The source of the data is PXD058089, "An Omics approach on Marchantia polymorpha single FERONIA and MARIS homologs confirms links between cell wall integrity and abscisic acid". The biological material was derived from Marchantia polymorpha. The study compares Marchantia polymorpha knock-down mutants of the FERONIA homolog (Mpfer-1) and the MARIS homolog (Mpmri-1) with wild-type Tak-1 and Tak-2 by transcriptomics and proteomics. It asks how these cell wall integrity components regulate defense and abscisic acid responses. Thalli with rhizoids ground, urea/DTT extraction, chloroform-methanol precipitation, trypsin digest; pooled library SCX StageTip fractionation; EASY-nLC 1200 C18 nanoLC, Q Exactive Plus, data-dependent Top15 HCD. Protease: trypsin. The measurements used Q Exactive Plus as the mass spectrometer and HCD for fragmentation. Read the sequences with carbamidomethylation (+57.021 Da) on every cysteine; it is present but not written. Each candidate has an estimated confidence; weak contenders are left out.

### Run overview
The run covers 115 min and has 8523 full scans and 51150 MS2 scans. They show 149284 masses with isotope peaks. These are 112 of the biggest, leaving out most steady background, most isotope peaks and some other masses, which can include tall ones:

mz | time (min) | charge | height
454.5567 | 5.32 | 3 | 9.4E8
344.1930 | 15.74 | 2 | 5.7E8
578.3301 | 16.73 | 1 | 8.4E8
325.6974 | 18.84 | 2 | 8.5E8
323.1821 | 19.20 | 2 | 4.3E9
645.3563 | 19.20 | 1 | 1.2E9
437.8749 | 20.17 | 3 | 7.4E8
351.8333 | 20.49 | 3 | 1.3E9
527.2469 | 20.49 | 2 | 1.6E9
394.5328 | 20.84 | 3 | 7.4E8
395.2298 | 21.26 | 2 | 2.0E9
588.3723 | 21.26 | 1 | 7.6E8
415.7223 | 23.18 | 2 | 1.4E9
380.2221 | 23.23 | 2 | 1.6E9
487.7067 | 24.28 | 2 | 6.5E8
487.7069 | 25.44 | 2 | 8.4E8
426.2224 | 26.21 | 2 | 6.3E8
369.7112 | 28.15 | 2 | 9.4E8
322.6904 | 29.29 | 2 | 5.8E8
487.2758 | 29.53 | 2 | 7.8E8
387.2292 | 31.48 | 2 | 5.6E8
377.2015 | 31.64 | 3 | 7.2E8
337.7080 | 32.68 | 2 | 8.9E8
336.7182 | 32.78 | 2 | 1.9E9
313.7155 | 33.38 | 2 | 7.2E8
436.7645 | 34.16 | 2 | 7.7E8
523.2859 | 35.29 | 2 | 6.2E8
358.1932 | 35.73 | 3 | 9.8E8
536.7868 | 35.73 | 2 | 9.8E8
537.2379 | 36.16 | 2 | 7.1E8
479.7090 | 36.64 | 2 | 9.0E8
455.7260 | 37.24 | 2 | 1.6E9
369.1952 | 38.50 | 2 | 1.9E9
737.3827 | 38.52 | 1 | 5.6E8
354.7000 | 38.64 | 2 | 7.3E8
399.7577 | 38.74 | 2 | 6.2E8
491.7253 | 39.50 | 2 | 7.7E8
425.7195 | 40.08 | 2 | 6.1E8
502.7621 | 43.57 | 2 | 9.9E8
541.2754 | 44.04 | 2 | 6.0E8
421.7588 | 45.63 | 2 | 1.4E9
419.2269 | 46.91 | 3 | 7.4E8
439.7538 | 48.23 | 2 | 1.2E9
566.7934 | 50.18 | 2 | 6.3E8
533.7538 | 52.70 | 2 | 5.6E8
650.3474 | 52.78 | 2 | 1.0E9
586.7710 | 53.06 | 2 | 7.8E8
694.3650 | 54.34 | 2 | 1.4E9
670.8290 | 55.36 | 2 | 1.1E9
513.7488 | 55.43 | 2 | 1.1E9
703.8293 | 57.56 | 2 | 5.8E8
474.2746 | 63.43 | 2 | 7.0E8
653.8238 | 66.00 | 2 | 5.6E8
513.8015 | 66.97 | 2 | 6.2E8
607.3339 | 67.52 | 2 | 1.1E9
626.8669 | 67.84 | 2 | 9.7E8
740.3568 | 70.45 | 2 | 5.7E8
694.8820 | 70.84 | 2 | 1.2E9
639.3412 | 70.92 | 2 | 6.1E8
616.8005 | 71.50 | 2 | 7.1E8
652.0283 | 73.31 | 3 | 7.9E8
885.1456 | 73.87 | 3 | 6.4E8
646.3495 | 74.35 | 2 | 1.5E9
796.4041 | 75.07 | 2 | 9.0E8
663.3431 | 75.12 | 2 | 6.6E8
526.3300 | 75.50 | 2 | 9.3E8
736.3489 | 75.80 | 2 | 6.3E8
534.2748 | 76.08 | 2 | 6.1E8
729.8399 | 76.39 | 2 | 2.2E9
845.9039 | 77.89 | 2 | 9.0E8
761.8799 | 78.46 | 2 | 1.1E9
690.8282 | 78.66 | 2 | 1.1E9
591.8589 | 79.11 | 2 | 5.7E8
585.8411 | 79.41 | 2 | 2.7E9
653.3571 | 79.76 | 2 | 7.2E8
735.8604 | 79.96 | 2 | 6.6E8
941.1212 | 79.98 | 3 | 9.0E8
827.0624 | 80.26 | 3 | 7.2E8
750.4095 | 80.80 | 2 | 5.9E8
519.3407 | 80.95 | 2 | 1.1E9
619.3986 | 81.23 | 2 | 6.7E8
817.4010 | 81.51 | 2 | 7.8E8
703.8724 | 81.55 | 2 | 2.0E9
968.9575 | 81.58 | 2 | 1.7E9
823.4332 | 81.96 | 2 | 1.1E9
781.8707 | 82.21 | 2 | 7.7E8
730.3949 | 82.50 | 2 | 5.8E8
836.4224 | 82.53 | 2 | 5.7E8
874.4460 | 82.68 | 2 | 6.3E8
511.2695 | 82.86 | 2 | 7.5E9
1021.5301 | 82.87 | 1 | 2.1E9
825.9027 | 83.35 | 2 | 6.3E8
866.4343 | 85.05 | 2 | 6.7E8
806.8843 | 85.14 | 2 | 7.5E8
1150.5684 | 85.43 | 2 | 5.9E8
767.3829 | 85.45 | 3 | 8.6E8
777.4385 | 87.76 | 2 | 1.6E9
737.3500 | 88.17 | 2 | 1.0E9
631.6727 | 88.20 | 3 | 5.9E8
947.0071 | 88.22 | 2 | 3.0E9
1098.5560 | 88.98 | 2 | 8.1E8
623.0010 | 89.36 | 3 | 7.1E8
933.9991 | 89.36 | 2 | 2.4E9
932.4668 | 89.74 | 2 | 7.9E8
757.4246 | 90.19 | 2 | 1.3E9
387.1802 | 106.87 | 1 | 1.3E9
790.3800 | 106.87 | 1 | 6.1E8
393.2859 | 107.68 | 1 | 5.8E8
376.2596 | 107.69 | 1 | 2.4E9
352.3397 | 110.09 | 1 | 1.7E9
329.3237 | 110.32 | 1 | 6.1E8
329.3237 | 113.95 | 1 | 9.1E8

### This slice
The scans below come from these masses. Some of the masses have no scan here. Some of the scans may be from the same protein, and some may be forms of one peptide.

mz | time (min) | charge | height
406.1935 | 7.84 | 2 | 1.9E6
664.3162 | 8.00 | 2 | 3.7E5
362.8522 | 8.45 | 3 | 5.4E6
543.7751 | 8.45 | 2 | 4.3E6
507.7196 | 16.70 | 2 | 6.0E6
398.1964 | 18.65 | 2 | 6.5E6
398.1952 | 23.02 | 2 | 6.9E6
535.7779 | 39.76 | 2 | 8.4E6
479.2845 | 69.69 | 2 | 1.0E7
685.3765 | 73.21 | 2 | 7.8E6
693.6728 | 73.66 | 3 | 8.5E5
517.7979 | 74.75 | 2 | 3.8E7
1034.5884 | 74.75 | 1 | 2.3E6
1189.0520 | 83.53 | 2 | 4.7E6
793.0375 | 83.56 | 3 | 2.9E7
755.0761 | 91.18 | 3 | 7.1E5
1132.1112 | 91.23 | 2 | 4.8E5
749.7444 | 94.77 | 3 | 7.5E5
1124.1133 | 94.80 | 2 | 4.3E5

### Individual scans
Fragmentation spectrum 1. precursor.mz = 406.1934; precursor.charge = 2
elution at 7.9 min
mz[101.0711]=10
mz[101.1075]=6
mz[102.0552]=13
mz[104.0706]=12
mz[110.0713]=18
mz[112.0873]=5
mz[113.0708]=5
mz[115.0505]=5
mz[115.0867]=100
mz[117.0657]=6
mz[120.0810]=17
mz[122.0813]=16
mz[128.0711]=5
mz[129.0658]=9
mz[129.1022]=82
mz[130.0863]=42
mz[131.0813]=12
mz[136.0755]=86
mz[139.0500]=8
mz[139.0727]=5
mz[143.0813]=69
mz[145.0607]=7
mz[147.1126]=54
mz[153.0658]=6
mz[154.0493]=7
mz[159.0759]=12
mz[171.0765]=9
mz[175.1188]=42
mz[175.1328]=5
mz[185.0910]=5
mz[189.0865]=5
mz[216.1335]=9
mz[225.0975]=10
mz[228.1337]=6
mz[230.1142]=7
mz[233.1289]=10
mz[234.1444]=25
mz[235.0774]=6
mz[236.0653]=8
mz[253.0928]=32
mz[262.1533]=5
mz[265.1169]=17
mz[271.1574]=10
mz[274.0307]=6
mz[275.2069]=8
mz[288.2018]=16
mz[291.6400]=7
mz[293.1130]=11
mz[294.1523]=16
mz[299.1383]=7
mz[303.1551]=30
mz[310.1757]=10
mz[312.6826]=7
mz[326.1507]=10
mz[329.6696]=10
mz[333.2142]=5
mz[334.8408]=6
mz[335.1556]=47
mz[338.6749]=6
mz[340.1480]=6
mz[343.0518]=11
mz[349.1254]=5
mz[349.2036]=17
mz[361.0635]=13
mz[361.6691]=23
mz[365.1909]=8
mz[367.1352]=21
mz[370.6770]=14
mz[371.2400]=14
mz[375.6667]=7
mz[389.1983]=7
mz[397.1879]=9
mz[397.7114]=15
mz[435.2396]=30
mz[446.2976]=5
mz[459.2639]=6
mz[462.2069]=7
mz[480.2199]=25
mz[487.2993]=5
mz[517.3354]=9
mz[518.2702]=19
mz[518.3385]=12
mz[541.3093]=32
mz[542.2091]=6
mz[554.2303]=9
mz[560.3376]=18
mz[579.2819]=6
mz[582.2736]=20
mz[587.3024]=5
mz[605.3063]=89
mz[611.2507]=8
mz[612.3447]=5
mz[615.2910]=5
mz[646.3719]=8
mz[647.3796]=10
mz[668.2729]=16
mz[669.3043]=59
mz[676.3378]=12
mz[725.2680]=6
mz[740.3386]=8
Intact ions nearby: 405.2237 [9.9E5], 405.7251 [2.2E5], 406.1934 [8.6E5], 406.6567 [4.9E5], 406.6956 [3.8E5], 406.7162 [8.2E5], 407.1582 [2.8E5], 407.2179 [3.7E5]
Top candidate: AASM[Oxidation]M[Oxidation]LR
Probability: 99%
Assignments: y1 at 175.1188; y2 at 288.2018; y3 at 435.2396; y4 at 582.2736; y4++ at 291.6400; y5 at 669.3043; y5++ at 335.1556; y6 at 740.3386; y6++ at 370.6770; b2 at 143.0813; b3 at 230.1142; y3-CH4SO at 371.2400; y5-CH4SO at 605.3063; y5-CH4SO++ at 303.1551; y5-H2O++ at 326.1507; y6-CH4SO++ at 338.6749; y6-H2O++ at 361.6691; a2 at 115.0867; precursor-H2O++ at 397.1879; immonium R-NH3 at 112.0873

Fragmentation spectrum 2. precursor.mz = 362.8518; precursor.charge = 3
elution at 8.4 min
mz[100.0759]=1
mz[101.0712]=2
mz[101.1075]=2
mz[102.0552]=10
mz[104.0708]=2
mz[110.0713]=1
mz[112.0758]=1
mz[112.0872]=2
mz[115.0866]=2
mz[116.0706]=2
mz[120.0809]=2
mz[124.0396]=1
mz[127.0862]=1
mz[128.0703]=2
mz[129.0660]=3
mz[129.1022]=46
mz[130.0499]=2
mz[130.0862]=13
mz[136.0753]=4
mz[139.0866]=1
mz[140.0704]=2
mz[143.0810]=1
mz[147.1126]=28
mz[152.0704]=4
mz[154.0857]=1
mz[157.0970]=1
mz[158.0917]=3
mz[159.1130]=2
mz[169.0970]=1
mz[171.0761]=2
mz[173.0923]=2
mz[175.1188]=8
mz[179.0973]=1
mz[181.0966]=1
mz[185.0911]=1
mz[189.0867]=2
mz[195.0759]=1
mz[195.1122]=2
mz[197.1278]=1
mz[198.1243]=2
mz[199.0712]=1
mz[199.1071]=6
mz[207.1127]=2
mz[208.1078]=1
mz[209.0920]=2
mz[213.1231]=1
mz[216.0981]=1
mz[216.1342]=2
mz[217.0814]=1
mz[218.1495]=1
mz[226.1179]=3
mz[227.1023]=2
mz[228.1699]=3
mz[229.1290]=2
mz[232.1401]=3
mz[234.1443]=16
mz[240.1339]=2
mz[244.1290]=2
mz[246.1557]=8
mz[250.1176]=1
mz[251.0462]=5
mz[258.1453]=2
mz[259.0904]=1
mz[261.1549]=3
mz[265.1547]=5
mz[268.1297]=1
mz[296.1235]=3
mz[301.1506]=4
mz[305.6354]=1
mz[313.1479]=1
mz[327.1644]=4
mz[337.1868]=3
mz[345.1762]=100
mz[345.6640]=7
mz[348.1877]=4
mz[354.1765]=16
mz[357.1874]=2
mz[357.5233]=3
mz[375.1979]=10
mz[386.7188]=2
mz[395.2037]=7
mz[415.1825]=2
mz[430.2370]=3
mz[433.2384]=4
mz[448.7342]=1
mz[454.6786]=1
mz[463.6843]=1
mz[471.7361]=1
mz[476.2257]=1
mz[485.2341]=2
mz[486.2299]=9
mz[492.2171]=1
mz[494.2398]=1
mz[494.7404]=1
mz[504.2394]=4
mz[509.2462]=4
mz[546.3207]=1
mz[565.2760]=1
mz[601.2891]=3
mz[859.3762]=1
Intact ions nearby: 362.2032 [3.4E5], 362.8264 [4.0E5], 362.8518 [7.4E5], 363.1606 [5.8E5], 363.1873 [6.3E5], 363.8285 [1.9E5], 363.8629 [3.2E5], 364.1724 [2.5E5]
Top candidate: VKEEPEEAR
Probability: 90%
Assignments: y1 at 175.1188; y2 at 246.1557; y3 at 375.1979; y4 at 504.2394; y5 at 601.2891; y5++ at 301.1506; y7 at 859.3762; y8++ at 494.2398; b2 at 228.1699; y1-NH3 at 158.0917; y2-NH3 at 229.1290; y3-H2O at 357.1874; y3-H2O++ at 179.0973; y4-H2O at 486.2299; y8-H2O++ at 485.2341; immonium K at 101.1075; immonium E at 102.0552; immonium R-NH3 at 112.0872; y8++ isotope at 494.7404

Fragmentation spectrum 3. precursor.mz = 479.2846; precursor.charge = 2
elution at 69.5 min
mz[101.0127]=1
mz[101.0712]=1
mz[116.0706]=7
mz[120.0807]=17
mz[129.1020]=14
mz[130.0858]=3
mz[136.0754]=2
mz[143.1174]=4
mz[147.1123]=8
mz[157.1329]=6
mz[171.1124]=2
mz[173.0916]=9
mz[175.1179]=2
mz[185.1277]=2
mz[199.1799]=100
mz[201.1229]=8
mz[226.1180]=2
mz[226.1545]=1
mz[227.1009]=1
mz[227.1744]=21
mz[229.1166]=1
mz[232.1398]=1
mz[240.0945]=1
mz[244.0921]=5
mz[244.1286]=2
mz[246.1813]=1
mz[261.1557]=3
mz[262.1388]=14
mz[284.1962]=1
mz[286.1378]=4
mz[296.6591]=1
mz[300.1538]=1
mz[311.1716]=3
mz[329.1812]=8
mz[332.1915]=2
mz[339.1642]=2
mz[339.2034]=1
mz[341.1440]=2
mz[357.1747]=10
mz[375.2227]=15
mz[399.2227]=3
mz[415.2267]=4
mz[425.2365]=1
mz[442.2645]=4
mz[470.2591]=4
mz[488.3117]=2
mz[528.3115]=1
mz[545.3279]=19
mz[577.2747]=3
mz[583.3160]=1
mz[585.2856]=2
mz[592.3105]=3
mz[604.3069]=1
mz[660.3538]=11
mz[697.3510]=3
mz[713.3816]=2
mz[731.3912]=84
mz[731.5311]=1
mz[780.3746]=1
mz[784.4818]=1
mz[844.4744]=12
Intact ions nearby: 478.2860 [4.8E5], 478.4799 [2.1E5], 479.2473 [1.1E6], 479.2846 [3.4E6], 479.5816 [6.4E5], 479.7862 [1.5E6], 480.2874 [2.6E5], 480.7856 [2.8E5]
Top candidate: LIADGLLDK
Probability: 99%
Assignments: y1 at 147.1123; y2 at 262.1388; y3 at 375.2227; y5 at 545.3279; y6 at 660.3538; y7 at 731.3912; y8 at 844.4744; b2 at 227.1744; b5 at 470.2591; y1-H2O at 129.1020; y1-NH3 at 130.0858; y2-H2O at 244.1286; y7-H2O at 713.3816; a2 at 199.1799; a5 at 442.2645; internal-GL-CO at 143.1174; internal-IA-CO at 157.1329; internal-GL at 171.1124; internal-IA at 185.1277; internal-LD-CO at 201.1229; internal-LD at 229.1166; internal-ADG at 244.0921; internal-GLL at 284.1962; internal-DGL at 286.1378; internal-IAD at 300.1538; internal-IADG at 357.1747; internal-DGLL at 399.2227

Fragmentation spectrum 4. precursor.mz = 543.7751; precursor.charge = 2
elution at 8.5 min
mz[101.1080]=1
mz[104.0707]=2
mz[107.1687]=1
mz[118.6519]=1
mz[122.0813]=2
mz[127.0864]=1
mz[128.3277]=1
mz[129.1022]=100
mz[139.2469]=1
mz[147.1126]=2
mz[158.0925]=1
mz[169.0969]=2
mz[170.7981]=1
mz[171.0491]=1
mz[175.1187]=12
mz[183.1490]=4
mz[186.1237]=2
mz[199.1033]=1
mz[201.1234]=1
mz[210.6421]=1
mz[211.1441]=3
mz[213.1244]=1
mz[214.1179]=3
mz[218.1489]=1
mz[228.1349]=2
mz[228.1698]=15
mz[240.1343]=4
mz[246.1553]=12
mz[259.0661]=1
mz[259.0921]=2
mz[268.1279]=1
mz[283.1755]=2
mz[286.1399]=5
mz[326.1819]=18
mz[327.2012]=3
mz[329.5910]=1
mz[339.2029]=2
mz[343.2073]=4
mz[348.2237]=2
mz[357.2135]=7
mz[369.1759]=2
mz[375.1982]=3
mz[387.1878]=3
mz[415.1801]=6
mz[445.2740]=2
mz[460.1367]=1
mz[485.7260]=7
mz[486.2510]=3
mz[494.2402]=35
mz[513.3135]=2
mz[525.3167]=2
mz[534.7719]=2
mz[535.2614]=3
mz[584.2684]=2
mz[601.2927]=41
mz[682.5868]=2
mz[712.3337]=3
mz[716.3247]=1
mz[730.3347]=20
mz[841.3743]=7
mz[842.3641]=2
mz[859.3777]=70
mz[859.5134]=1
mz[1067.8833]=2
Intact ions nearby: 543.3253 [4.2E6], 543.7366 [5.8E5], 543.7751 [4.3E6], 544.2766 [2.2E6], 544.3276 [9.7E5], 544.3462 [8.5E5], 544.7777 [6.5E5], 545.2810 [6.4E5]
Same neutral mass as scan 2, at another charge and at about the same time. Shared peaks include scan 2's b2, y1, y2, y3, y5, y7 and y8++.
Top candidate: VKEEPEEAR
Probability: 99%
Assignments: y1 at 175.1187; y2 at 246.1553; y3 at 375.1982; y5 at 601.2927; y6 at 730.3347; y7 at 859.3777; y8++ at 494.2402; b2 at 228.1698; b3 at 357.2135; b4 at 486.2510; y1-NH3 at 158.0925; y5-NH3 at 584.2684; y7-H2O at 841.3743; y8-NH3++ at 485.7260; b2-NH3 at 211.1441; b3-H2O at 339.2029; precursor-H2O++ at 534.7719; precursor-NH3++ at 535.2614; internal-EE at 259.0921; internal-KEE-H2O at 369.1759; internal-KEE at 387.1878; immonium K at 101.1080

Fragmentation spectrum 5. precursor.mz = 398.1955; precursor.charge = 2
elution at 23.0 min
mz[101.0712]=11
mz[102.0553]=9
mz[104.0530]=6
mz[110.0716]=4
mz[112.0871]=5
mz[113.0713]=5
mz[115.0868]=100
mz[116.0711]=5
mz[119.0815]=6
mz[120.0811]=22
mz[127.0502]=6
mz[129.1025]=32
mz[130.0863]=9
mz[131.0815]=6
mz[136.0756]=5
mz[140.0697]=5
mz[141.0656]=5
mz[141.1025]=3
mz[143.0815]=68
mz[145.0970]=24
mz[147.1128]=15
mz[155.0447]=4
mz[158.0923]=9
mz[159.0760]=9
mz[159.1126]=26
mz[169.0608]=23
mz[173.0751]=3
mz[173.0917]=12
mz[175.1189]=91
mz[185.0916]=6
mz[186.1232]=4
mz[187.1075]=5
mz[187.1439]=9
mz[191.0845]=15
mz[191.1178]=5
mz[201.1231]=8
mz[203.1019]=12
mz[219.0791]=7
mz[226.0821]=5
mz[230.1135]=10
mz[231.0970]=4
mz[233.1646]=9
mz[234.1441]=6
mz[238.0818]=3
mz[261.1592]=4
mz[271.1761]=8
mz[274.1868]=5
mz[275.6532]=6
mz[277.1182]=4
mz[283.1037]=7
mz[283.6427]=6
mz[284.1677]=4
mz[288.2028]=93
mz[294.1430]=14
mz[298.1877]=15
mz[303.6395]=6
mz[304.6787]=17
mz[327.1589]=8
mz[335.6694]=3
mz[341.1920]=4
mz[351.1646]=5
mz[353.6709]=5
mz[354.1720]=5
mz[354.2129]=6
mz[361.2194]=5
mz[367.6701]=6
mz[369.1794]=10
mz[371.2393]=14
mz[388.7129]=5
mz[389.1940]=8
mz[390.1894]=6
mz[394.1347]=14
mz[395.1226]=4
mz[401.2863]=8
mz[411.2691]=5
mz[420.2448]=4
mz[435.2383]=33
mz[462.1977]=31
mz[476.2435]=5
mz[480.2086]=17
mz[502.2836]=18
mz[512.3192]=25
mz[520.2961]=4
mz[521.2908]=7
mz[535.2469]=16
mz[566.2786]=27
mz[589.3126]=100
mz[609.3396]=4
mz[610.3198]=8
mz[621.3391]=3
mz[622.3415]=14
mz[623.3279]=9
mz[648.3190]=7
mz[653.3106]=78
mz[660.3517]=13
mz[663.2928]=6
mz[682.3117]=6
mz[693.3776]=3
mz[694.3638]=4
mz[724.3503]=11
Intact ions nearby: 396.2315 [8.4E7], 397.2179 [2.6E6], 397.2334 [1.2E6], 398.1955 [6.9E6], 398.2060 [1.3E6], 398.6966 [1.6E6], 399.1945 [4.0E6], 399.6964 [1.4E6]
Against scan 1, this peptide measures about 16.00 Da lighter. Shared peaks include that scan's b2, b3, y1, y2 and y3. Shifted by that mass, divided by the ion's charge: that scan's y4 to 566.2786, y4++ to 283.6427, y5 to 653.3106, y5++ to 327.1589, y6 to 724.3503.
Top candidate: AASMM[Oxidation]LR
Probability: 98%
Assignments: y1 at 175.1189; y2 at 288.2028; y3 at 435.2383; y4 at 566.2786; y4++ at 283.6427; y5 at 653.3106; y5++ at 327.1589; y6 at 724.3503; b2 at 143.0815; b3 at 230.1135; y1-NH3 at 158.0923; y2-NH3 at 271.1761; y3-CH4SO at 371.2393; y4-CH4SO at 502.2836; y5-CH4SO at 589.3126; y6-CH4SO at 660.3517; y6-H2O++ at 353.6709; a2 at 115.0868; precursor-H2O++ at 389.1940; internal-AS-CO at 131.0815; internal-AS-H2O at 141.0656; internal-AS at 159.0760; internal-SM-CO at 191.0845; internal-SM at 219.0791; immonium M at 104.0530; immonium R-NH3 at 112.0871

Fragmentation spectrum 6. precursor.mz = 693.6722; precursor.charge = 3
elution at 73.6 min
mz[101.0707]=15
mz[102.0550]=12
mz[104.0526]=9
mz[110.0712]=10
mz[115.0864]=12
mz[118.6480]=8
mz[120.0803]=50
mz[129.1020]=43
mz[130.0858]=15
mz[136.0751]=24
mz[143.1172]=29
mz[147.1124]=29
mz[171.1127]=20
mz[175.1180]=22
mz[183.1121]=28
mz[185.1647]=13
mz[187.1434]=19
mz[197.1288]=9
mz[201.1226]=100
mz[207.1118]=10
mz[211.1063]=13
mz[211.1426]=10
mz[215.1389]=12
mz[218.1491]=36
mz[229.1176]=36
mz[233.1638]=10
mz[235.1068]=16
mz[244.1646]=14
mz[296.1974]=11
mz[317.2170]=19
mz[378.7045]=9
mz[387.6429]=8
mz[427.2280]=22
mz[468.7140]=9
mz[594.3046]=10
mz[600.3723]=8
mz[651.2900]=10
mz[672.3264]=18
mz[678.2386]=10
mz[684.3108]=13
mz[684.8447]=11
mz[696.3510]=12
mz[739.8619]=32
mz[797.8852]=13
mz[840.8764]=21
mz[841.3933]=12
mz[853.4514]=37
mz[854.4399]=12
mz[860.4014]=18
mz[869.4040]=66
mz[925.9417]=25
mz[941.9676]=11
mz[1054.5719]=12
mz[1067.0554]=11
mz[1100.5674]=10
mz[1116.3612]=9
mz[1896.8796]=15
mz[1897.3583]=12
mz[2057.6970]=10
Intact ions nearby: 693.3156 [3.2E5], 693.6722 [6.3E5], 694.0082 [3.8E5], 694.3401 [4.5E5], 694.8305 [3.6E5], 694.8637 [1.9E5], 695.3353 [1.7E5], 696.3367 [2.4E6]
Top candidate: EVLGSDSGFSSFHESPVVAK
Probability: 99%
Assignments: y1 at 147.1124; y2 at 218.1491; y3 at 317.2170; y6 at 600.3723; y10 at 1100.5674; y11++ at 594.3046; y13++ at 696.3510; y14++ at 739.8619; y17++ at 869.4040; y18++ at 925.9417; b2 at 229.1176; y1-H2O at 129.1020; y1-NH3 at 130.0858; y17-H2O++ at 860.4014; b2-H2O at 211.1063; a1 at 102.0550; a2 at 201.1226; internal-LG-CO at 143.1172; internal-LG at 171.1127; internal-PV at 197.1288; internal-FS-CO at 207.1118; internal-FS at 235.1068; internal-PVV at 296.1974; immonium H at 110.0712; immonium F at 120.0803

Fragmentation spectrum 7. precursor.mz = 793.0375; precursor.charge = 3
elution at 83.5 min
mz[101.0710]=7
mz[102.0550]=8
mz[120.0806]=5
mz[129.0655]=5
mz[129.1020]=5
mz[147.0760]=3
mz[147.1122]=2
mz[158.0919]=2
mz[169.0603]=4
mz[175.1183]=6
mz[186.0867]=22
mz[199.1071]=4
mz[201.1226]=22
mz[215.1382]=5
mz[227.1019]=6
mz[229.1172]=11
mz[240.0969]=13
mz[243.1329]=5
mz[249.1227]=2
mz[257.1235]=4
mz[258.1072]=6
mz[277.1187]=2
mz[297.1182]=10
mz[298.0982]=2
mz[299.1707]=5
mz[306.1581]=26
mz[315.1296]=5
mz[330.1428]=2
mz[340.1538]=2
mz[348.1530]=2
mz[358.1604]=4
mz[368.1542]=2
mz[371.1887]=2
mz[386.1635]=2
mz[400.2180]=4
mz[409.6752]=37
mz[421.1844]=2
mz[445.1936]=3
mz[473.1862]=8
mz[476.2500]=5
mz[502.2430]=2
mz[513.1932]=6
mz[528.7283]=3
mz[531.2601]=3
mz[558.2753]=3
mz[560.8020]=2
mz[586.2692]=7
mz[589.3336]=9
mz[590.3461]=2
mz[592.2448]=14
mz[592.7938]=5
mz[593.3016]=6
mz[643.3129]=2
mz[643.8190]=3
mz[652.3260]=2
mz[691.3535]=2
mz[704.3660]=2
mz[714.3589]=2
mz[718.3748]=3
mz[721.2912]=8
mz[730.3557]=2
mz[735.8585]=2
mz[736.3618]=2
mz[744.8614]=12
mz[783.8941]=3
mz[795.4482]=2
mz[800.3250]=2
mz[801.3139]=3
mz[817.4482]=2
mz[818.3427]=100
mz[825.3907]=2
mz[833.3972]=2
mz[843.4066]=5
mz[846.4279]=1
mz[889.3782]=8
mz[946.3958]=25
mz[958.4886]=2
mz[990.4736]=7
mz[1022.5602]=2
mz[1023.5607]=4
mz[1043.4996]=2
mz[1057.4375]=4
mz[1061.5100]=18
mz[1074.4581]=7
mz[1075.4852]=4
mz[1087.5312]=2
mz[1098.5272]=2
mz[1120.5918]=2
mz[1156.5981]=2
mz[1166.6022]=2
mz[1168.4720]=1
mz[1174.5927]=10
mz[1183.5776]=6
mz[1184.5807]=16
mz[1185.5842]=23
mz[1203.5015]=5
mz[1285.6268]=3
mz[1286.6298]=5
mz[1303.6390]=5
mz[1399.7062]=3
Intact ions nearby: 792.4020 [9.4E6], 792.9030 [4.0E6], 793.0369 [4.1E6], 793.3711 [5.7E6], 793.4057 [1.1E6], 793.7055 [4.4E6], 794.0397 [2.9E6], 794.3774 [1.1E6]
Top candidate: DLEDLKEFAIEQGAPEGNDMR
Probability: 99%
Assignments: y1 at 175.1183; y2 at 306.1581; y3 at 421.1844; y5 at 592.2448; y6 at 721.2912; y7 at 818.3427; y7++ at 409.6752; y8 at 889.3782; y8++ at 445.1936; y9 at 946.3958; y10 at 1074.4581; y11 at 1203.5015; b2 at 229.1172; b3 at 358.1604; b4 at 473.1862; b5 at 586.2692; b6 at 714.3589; b7 at 843.4066; b8 at 990.4736; b9 at 1061.5100; b9++ at 531.2601; b10 at 1174.5927; b11 at 1303.6390; b11++ at 652.3260; b13++ at 744.8614; y1-NH3 at 158.0919; y7-H2O at 800.3250; y7-NH3 at 801.3139; y10-NH3 at 1057.4375; y10-H2O++ at 528.7283; b7-H2O at 825.3907; b9-H2O at 1043.4996; b11-H2O at 1285.6268; b11-H2O++ at 643.3129; b13-H2O++ at 735.8585; a2 at 201.1226; a5 at 558.2753; internal-GA at 129.0655; internal-QG at 186.0867; internal-PE-CO at 199.1071; internal-LE-CO at 215.1382; internal-PE at 227.1019; internal-EQ-H2O at 240.0969; internal-LE at 243.1329; internal-EF-CO at 249.1227; internal-QGA at 257.1235; internal-EQ at 258.1072; internal-EF at 277.1187; internal-EQG-H2O at 297.1182; internal-EQG at 315.1296; internal-EFA-H2O at 330.1428; internal-EFA at 348.1530; internal-IEQ at 371.1887; internal-EQGA at 386.1635; internal-KEFA at 476.2500; internal-PEGND at 513.1932; immonium Q at 101.0710; immonium E at 102.0550; immonium F at 120.0806; b13-H2O++ isotope at 736.3618

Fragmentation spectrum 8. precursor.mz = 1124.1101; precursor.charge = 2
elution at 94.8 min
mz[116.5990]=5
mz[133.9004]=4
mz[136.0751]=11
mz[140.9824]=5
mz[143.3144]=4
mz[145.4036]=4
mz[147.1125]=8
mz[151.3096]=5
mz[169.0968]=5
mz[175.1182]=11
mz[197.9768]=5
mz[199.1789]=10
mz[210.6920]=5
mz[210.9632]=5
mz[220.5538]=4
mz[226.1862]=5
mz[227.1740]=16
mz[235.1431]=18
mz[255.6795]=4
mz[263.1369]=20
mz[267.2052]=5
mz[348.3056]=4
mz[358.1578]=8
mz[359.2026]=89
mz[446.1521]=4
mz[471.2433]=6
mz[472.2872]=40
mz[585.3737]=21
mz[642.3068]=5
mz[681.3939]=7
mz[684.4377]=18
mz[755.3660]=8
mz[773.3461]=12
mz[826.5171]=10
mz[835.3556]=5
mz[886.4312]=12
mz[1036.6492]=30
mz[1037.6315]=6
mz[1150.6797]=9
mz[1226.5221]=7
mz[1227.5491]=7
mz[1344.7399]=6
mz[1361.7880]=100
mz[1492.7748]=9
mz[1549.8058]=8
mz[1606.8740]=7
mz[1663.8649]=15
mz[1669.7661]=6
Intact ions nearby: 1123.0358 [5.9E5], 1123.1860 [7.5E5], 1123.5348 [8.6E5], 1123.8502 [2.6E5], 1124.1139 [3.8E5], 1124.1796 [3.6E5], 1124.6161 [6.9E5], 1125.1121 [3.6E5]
Top candidate: LIIDEGGGMPNNPIAAVILPSR
Probability: 99%
Assignments: y1 at 175.1182; y3 at 359.2026; y4 at 472.2872; y5 at 585.3737; y6 at 684.4377; y8 at 826.5171; y10 at 1036.6492; y11 at 1150.6797; y13 at 1361.7880; y13++ at 681.3939; y16 at 1606.8740; y17 at 1663.8649; b2 at 227.1740; b9 at 886.4312; y13-NH3 at 1344.7399; a2 at 199.1789; internal-IDE at 358.1578; internal-IIDE at 471.2433

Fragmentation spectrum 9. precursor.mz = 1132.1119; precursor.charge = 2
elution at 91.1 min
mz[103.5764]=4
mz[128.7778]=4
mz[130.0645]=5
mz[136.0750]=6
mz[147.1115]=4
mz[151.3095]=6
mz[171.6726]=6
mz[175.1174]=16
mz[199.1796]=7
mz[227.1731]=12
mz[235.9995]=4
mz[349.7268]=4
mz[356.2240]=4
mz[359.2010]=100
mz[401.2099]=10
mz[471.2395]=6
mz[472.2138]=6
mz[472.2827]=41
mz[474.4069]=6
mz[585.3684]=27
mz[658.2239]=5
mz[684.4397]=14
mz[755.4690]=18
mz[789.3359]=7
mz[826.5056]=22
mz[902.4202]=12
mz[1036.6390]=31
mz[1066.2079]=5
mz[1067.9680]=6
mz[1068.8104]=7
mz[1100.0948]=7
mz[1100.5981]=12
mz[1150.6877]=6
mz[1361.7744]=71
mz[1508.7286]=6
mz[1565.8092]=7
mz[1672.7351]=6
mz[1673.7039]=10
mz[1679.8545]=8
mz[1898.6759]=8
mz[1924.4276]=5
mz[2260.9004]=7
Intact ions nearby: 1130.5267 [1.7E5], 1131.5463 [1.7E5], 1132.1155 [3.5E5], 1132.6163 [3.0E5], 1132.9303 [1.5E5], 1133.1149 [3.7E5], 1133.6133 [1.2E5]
Relative to scan 8, the neutral mass is about 16.00 Da heavier. Shared peaks include scan 8's y3, y4, y5, y6, y8, y10, y11 and y13. Moved by the same mass: scan 8's b9 to 902.4202.
Top candidate: LIIDEGGGM[Oxidation]PNNPIAAVILPSR
Probability: 99%
Assignments: y1 at 175.1174; y3 at 359.2010; y4 at 472.2827; y5 at 585.3684; y6 at 684.4397; y7 at 755.4690; y8 at 826.5056; y10 at 1036.6390; y11 at 1150.6877; y13 at 1361.7744; b2 at 227.1731; b9 at 902.4202; b15 at 1508.7286; a2 at 199.1796; precursor-CH4SO++ at 1100.0948; internal-IIDE at 471.2395; precursor-CH4SO++ isotope at 1100.5981

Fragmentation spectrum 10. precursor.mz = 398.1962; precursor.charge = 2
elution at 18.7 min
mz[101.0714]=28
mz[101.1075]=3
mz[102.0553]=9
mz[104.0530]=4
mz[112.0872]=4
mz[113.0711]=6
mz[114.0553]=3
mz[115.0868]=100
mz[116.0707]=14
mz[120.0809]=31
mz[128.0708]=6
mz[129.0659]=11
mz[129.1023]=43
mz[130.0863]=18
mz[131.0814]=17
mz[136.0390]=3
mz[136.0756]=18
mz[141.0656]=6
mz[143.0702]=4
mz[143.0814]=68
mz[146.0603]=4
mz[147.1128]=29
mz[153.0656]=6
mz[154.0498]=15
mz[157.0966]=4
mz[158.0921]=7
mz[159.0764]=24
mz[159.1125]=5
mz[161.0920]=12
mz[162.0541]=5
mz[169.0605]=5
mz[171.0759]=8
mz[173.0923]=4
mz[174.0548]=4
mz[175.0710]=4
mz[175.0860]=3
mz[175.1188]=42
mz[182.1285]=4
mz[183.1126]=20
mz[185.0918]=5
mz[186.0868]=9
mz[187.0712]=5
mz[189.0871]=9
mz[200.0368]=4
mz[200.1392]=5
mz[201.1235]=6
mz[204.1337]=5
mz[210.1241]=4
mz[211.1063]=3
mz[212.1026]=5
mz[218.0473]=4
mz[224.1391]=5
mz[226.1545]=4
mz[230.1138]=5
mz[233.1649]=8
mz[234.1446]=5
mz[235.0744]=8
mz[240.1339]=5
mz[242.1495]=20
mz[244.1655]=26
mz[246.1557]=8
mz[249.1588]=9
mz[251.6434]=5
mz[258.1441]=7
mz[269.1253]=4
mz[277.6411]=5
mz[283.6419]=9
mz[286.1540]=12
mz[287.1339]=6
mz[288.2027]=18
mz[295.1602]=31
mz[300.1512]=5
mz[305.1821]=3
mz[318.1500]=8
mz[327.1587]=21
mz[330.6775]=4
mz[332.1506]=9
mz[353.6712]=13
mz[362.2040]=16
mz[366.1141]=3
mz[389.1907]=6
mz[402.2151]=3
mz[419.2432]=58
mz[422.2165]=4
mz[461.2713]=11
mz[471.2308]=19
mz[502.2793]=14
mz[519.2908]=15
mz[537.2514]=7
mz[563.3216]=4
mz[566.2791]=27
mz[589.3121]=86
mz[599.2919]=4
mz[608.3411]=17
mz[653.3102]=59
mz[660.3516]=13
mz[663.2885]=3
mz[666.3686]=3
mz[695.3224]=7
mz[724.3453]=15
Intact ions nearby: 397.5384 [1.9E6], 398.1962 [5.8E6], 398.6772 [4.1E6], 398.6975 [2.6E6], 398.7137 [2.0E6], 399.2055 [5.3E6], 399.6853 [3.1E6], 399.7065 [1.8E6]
The same precursor as scan 5, but 4 min earlier. A modification may sit on another residue here, which would move the fragments between the two sites. Shared peaks include scan 5's b3, y1, y2, y4, y4++, y5, y5++ and y6.
Top candidate: AASM[Oxidation]MLR
Probability: 99%
Assignments: y1 at 175.1188; y2 at 288.2027; y3 at 419.2432; y4 at 566.2791; y4++ at 283.6419; y5 at 653.3102; y5++ at 327.1587; y6 at 724.3453; b2 at 143.0814; b3 at 230.1138; y1-NH3 at 158.0921; y3-NH3 at 402.2151; y4-CH4SO at 502.2793; y4-CH4SO++ at 251.6434; y5-CH4SO at 589.3121; y5-CH4SO++ at 295.1602; y5-H2O++ at 318.1500; y6-CH4SO at 660.3516; y6-H2O++ at 353.6712; b3-H2O at 212.1026; a2 at 115.0868; precursor-H2O++ at 389.1907; internal-SM[Oxidation]M at 366.1141; immonium M at 104.0530; immonium R-NH3 at 112.0872

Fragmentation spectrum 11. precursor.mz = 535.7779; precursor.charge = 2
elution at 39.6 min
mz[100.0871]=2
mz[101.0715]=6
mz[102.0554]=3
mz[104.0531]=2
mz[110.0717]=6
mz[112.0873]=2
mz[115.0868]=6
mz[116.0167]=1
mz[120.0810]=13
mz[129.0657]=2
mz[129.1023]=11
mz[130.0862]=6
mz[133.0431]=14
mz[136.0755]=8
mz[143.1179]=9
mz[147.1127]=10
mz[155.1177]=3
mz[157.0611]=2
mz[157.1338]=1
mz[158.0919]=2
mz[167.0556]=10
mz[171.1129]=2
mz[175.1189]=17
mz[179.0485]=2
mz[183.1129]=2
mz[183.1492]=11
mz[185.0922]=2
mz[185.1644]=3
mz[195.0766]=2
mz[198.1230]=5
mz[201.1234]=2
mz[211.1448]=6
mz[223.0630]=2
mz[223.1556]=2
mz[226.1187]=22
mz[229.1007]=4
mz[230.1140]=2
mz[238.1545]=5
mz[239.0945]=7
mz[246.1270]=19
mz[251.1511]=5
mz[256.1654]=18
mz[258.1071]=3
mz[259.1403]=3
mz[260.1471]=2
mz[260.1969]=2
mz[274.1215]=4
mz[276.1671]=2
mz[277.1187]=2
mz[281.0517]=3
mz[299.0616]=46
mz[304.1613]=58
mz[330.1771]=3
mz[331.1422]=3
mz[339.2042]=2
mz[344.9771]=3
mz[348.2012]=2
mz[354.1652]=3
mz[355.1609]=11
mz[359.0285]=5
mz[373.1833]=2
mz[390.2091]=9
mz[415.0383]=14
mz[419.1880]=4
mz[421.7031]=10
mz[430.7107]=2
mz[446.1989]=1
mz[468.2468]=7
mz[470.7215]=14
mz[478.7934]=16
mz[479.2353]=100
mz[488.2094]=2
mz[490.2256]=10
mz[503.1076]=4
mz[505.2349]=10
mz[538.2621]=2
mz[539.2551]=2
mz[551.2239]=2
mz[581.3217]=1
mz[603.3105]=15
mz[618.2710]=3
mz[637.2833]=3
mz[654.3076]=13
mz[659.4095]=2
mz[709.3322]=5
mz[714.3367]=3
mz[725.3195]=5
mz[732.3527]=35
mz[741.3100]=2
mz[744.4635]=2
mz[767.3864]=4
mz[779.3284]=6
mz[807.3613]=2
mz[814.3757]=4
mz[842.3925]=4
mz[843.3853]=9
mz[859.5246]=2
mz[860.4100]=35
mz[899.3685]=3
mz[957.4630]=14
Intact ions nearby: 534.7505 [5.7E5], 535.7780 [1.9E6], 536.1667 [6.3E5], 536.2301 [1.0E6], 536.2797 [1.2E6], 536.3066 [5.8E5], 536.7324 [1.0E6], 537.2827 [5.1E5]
Top candidate: IPQELADER
Probability: 99%
Assignments: y1 at 175.1189; y2 at 304.1613; y3 at 419.1880; y4 at 490.2256; y5 at 603.3105; y6 at 732.3527; y7 at 860.4100; y7++ at 430.7107; y8 at 957.4630; y8++ at 479.2353; b2 at 211.1448; b3 at 339.2042; b4 at 468.2468; b7 at 767.3864; y1-NH3 at 158.0919; y6-H2O at 714.3367; y7-H2O at 842.3925; y7-NH3 at 843.3853; y7-H2O++ at 421.7031; y8-NH3++ at 470.7215; a2 at 183.1492; internal-PQ-CO at 198.1230; internal-PQ at 226.1187; internal-QE-CO at 230.1140; internal-QE at 258.1071; internal-PQE at 355.1609; internal-PQELAD at 654.3076; immonium Q at 101.0715; immonium E at 102.0554; immonium R-NH3 at 112.0873

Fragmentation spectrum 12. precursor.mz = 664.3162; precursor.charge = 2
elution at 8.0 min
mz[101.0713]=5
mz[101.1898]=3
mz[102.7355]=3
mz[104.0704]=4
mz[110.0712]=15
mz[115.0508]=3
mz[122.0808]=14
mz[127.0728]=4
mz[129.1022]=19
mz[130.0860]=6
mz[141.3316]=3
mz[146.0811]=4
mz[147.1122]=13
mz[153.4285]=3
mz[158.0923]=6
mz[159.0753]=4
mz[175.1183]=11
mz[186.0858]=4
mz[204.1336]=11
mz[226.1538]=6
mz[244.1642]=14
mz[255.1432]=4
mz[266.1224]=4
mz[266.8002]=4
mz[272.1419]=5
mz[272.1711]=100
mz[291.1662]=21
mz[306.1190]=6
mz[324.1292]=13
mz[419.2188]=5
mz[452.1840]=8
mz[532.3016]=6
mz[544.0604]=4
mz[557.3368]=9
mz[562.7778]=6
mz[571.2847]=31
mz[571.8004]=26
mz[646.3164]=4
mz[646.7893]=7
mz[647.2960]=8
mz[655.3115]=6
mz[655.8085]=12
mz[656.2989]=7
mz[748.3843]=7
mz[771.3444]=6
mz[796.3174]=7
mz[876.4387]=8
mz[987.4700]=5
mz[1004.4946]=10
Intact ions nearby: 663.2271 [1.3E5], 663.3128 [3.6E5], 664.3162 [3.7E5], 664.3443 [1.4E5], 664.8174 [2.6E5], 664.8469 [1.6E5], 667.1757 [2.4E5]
Top candidate: GEHQQTDLQSGK
Probability: 99%
Assignments: y1 at 147.1122; y2 at 204.1336; y3 at 291.1662; y4 at 419.2188; y5 at 532.3016; y7 at 748.3843; y8 at 876.4387; y9 at 1004.4946; y10++ at 571.2847; b3 at 324.1292; b4 at 452.1840; b7 at 796.3174; y1-H2O at 129.1022; y1-NH3 at 130.0860; y9-NH3 at 987.4700; y10-NH3++ at 562.7778; b3-H2O at 306.1190; a2 at 159.0753; precursor-H2O++ at 655.3115; precursor-NH3++ at 655.8085; internal-HQ at 266.1224; immonium Q at 101.0713; immonium H at 110.0712

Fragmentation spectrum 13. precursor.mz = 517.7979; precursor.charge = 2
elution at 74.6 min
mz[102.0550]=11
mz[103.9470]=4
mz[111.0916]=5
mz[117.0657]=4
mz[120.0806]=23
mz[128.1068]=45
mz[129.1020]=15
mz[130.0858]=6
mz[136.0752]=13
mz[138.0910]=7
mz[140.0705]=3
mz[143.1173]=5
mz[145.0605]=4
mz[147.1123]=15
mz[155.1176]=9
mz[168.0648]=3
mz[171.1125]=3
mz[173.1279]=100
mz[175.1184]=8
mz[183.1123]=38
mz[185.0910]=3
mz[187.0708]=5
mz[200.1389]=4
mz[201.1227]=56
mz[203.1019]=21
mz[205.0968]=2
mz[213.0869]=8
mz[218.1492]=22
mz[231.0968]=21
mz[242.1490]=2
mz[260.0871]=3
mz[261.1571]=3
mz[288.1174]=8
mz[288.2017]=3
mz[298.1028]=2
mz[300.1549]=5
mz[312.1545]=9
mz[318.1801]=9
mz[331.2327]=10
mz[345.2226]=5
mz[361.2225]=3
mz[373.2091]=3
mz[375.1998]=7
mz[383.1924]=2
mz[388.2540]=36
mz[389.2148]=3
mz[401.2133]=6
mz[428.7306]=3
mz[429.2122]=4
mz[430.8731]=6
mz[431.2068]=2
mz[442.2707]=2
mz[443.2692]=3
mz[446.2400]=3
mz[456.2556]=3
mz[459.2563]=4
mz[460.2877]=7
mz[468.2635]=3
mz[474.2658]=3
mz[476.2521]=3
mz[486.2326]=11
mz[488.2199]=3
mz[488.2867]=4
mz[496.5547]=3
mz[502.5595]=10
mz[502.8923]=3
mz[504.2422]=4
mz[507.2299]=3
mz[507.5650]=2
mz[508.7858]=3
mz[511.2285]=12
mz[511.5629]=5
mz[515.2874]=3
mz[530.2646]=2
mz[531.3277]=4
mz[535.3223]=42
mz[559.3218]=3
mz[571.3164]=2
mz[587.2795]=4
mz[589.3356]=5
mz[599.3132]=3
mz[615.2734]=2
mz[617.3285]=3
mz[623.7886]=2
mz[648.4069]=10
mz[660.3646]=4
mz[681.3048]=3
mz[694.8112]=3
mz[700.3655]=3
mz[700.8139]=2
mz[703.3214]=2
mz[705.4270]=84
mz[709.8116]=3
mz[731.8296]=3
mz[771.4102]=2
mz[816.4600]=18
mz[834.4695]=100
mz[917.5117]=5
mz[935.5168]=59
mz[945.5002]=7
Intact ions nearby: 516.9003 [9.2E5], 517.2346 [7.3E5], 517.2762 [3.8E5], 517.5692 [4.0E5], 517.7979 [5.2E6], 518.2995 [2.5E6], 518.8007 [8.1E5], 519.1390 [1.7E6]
Top candidate: VTEGLFGLAK
Probability: 99%
Assignments: y1 at 147.1123; y2 at 218.1492; y3 at 331.2327; y4 at 388.2540; y5 at 535.3223; y6 at 648.4069; y7 at 705.4270; y8 at 834.4695; y9 at 935.5168; y9++ at 468.2635; b2 at 201.1227; y1-H2O at 129.1020; y1-NH3 at 130.0858; y2-H2O at 200.1389; y8-H2O at 816.4600; y9-H2O at 917.5117; y9-H2O++ at 459.2563; b2-H2O at 183.1123; b3-H2O at 312.1545; a2 at 173.1279; precursor-H2O++ at 508.7858; internal-GL-CO at 143.1173; internal-GL at 171.1125; internal-EG at 187.0708; internal-TE-CO at 203.1019; internal-FG at 205.0968; internal-TE-H2O at 213.0869; internal-TE at 231.0968; internal-GLA at 242.1490; internal-LF at 261.1571; internal-TEG at 288.1174; internal-EGL at 300.1549; internal-GLF at 318.1801; internal-GLFG at 375.1998; internal-FGLA at 389.2148; immonium E at 102.0550; immonium F at 120.0806

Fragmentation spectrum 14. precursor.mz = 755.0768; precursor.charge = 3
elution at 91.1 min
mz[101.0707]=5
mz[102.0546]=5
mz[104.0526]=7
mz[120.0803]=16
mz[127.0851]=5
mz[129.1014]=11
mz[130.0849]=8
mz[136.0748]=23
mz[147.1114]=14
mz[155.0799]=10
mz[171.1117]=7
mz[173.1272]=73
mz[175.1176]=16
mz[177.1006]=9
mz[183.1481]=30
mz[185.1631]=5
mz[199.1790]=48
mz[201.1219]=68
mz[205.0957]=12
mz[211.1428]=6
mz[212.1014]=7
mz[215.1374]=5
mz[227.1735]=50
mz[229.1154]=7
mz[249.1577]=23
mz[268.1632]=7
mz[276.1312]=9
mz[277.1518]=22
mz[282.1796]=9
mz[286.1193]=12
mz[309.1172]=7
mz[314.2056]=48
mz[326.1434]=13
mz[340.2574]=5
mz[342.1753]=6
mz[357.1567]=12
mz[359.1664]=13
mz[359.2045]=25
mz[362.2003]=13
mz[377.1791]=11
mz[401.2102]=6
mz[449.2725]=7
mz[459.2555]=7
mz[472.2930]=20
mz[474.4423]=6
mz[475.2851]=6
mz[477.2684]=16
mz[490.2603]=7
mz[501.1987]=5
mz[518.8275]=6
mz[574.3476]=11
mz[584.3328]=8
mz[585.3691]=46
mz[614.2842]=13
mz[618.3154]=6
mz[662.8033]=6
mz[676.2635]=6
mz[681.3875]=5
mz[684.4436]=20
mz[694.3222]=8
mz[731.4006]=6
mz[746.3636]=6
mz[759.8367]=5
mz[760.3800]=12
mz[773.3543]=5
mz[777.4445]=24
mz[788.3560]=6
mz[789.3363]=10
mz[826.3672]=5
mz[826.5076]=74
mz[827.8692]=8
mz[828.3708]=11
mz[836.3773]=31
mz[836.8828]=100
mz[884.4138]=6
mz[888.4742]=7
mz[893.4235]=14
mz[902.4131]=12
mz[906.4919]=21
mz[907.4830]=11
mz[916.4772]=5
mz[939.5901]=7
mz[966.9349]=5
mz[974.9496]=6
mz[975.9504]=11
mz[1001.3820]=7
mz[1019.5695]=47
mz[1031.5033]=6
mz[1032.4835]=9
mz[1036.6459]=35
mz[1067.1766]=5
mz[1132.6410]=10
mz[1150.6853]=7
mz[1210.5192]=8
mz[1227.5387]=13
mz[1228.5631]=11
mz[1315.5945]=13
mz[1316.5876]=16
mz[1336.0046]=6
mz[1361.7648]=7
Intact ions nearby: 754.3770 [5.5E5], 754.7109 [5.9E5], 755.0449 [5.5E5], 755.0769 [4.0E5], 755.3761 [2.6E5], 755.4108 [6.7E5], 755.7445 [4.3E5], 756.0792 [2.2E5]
Same neutral mass as scan 9, at another charge and at about the same time. Recurring here: scan 9's y3, y4, y5, y6, y8, y10, y11 and y13.
Top candidate: LIIDEGGGM[Oxidation]PNNPIAAVILPSR
Probability: 99%
Assignments: y1 at 175.1176; y3 at 359.2045; y4 at 472.2930; y5 at 585.3691; y6 at 684.4436; y8 at 826.5076; y9 at 939.5901; y10 at 1036.6459; y10++ at 518.8275; y11 at 1150.6853; y13 at 1361.7648; y13++ at 681.3875; b2 at 227.1735; b3 at 340.2574; b5 at 584.3328; b9 at 902.4131; b12 at 1227.5387; y3-NH3 at 342.1753; b9-H2O at 884.4138; b12-NH3 at 1210.5192; a2 at 199.1790; internal-PIA at 282.1796; internal-PNN at 326.1434; immonium E at 102.0546; immonium M at 104.0526

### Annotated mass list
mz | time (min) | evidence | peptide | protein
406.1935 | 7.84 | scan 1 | AASM[Oxidation]M[Oxidation]LR | oligopeptidase A (A0A2R6W735)
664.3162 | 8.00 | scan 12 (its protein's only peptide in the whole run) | GEHQQTDLQSGK | SBP-type domain-containing protein (A0A176VGP9) (rests on one peptide)
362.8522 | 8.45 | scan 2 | VKEEPEEAR | Uncharacterized protein (A0A176W938)
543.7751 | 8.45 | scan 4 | VKEEPEEAR | Uncharacterized protein (A0A176W938)
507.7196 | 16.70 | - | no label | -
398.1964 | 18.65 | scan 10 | AASM[Oxidation]MLR | oligopeptidase A (A0A2R6W735)
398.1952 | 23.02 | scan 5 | AASMM[Oxidation]LR | oligopeptidase A (A0A2R6W735)
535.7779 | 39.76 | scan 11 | IPQELADER | Calcineurin-like phosphoesterase domain-containing protein (A0A176W6T2)
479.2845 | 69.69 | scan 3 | LIADGLLDK | Uncharacterized protein (A0A176W938)
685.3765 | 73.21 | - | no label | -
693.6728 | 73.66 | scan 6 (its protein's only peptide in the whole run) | EVLGSDSGFSSFHESPVVAK | DUF6821 domain-containing protein (A0A176WNF2) (rests on one peptide)
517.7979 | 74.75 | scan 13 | VTEGLFGLAK | oligopeptidase A (A0A2R6W735)
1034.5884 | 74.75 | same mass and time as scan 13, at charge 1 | VTEGLFGLAK | oligopeptidase A (A0A2R6W735)
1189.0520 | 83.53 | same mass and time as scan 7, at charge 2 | DLEDLKEFAIEQGAPEGNDMR | oligopeptidase A (A0A2R6W735)
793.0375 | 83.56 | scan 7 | DLEDLKEFAIEQGAPEGNDMR | oligopeptidase A (A0A2R6W735)
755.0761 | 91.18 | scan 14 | LIIDEGGGM[Oxidation]PNNPIAAVILPSR | Calcineurin-like phosphoesterase domain-containing protein (A0A176W6T2)
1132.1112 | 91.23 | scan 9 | LIIDEGGGM[Oxidation]PNNPIAAVILPSR | Calcineurin-like phosphoesterase domain-containing protein (A0A176W6T2)
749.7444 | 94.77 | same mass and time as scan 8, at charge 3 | LIIDEGGGMPNNPIAAVILPSR | Calcineurin-like phosphoesterase domain-containing protein (A0A176W6T2)
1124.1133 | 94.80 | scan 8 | LIIDEGGGMPNNPIAAVILPSR | Calcineurin-like phosphoesterase domain-containing protein (A0A176W6T2)

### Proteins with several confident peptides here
- Scans 1, 5, 7, 10 and 13: 3 peptides of oligopeptidase A (MARPO_0137s0031, A0A2R6W735). These scans cover residues 449-469, 501-510 and 688-694 of its 832 residues.
- Scans 2, 3 and 4: 2 peptides of Uncharacterized protein (AXG93_4486s1110, A0A176W938). These scans cover residues 360-368 and 420-428 of its 557 residues.
- Scans 8, 9, 11 and 14: 2 peptides of Calcineurin-like phosphoesterase domain-containing protein (AXG93_2446s1200, A0A176W6T2). These scans cover residues 251-259 and 277-298 of its 369 residues.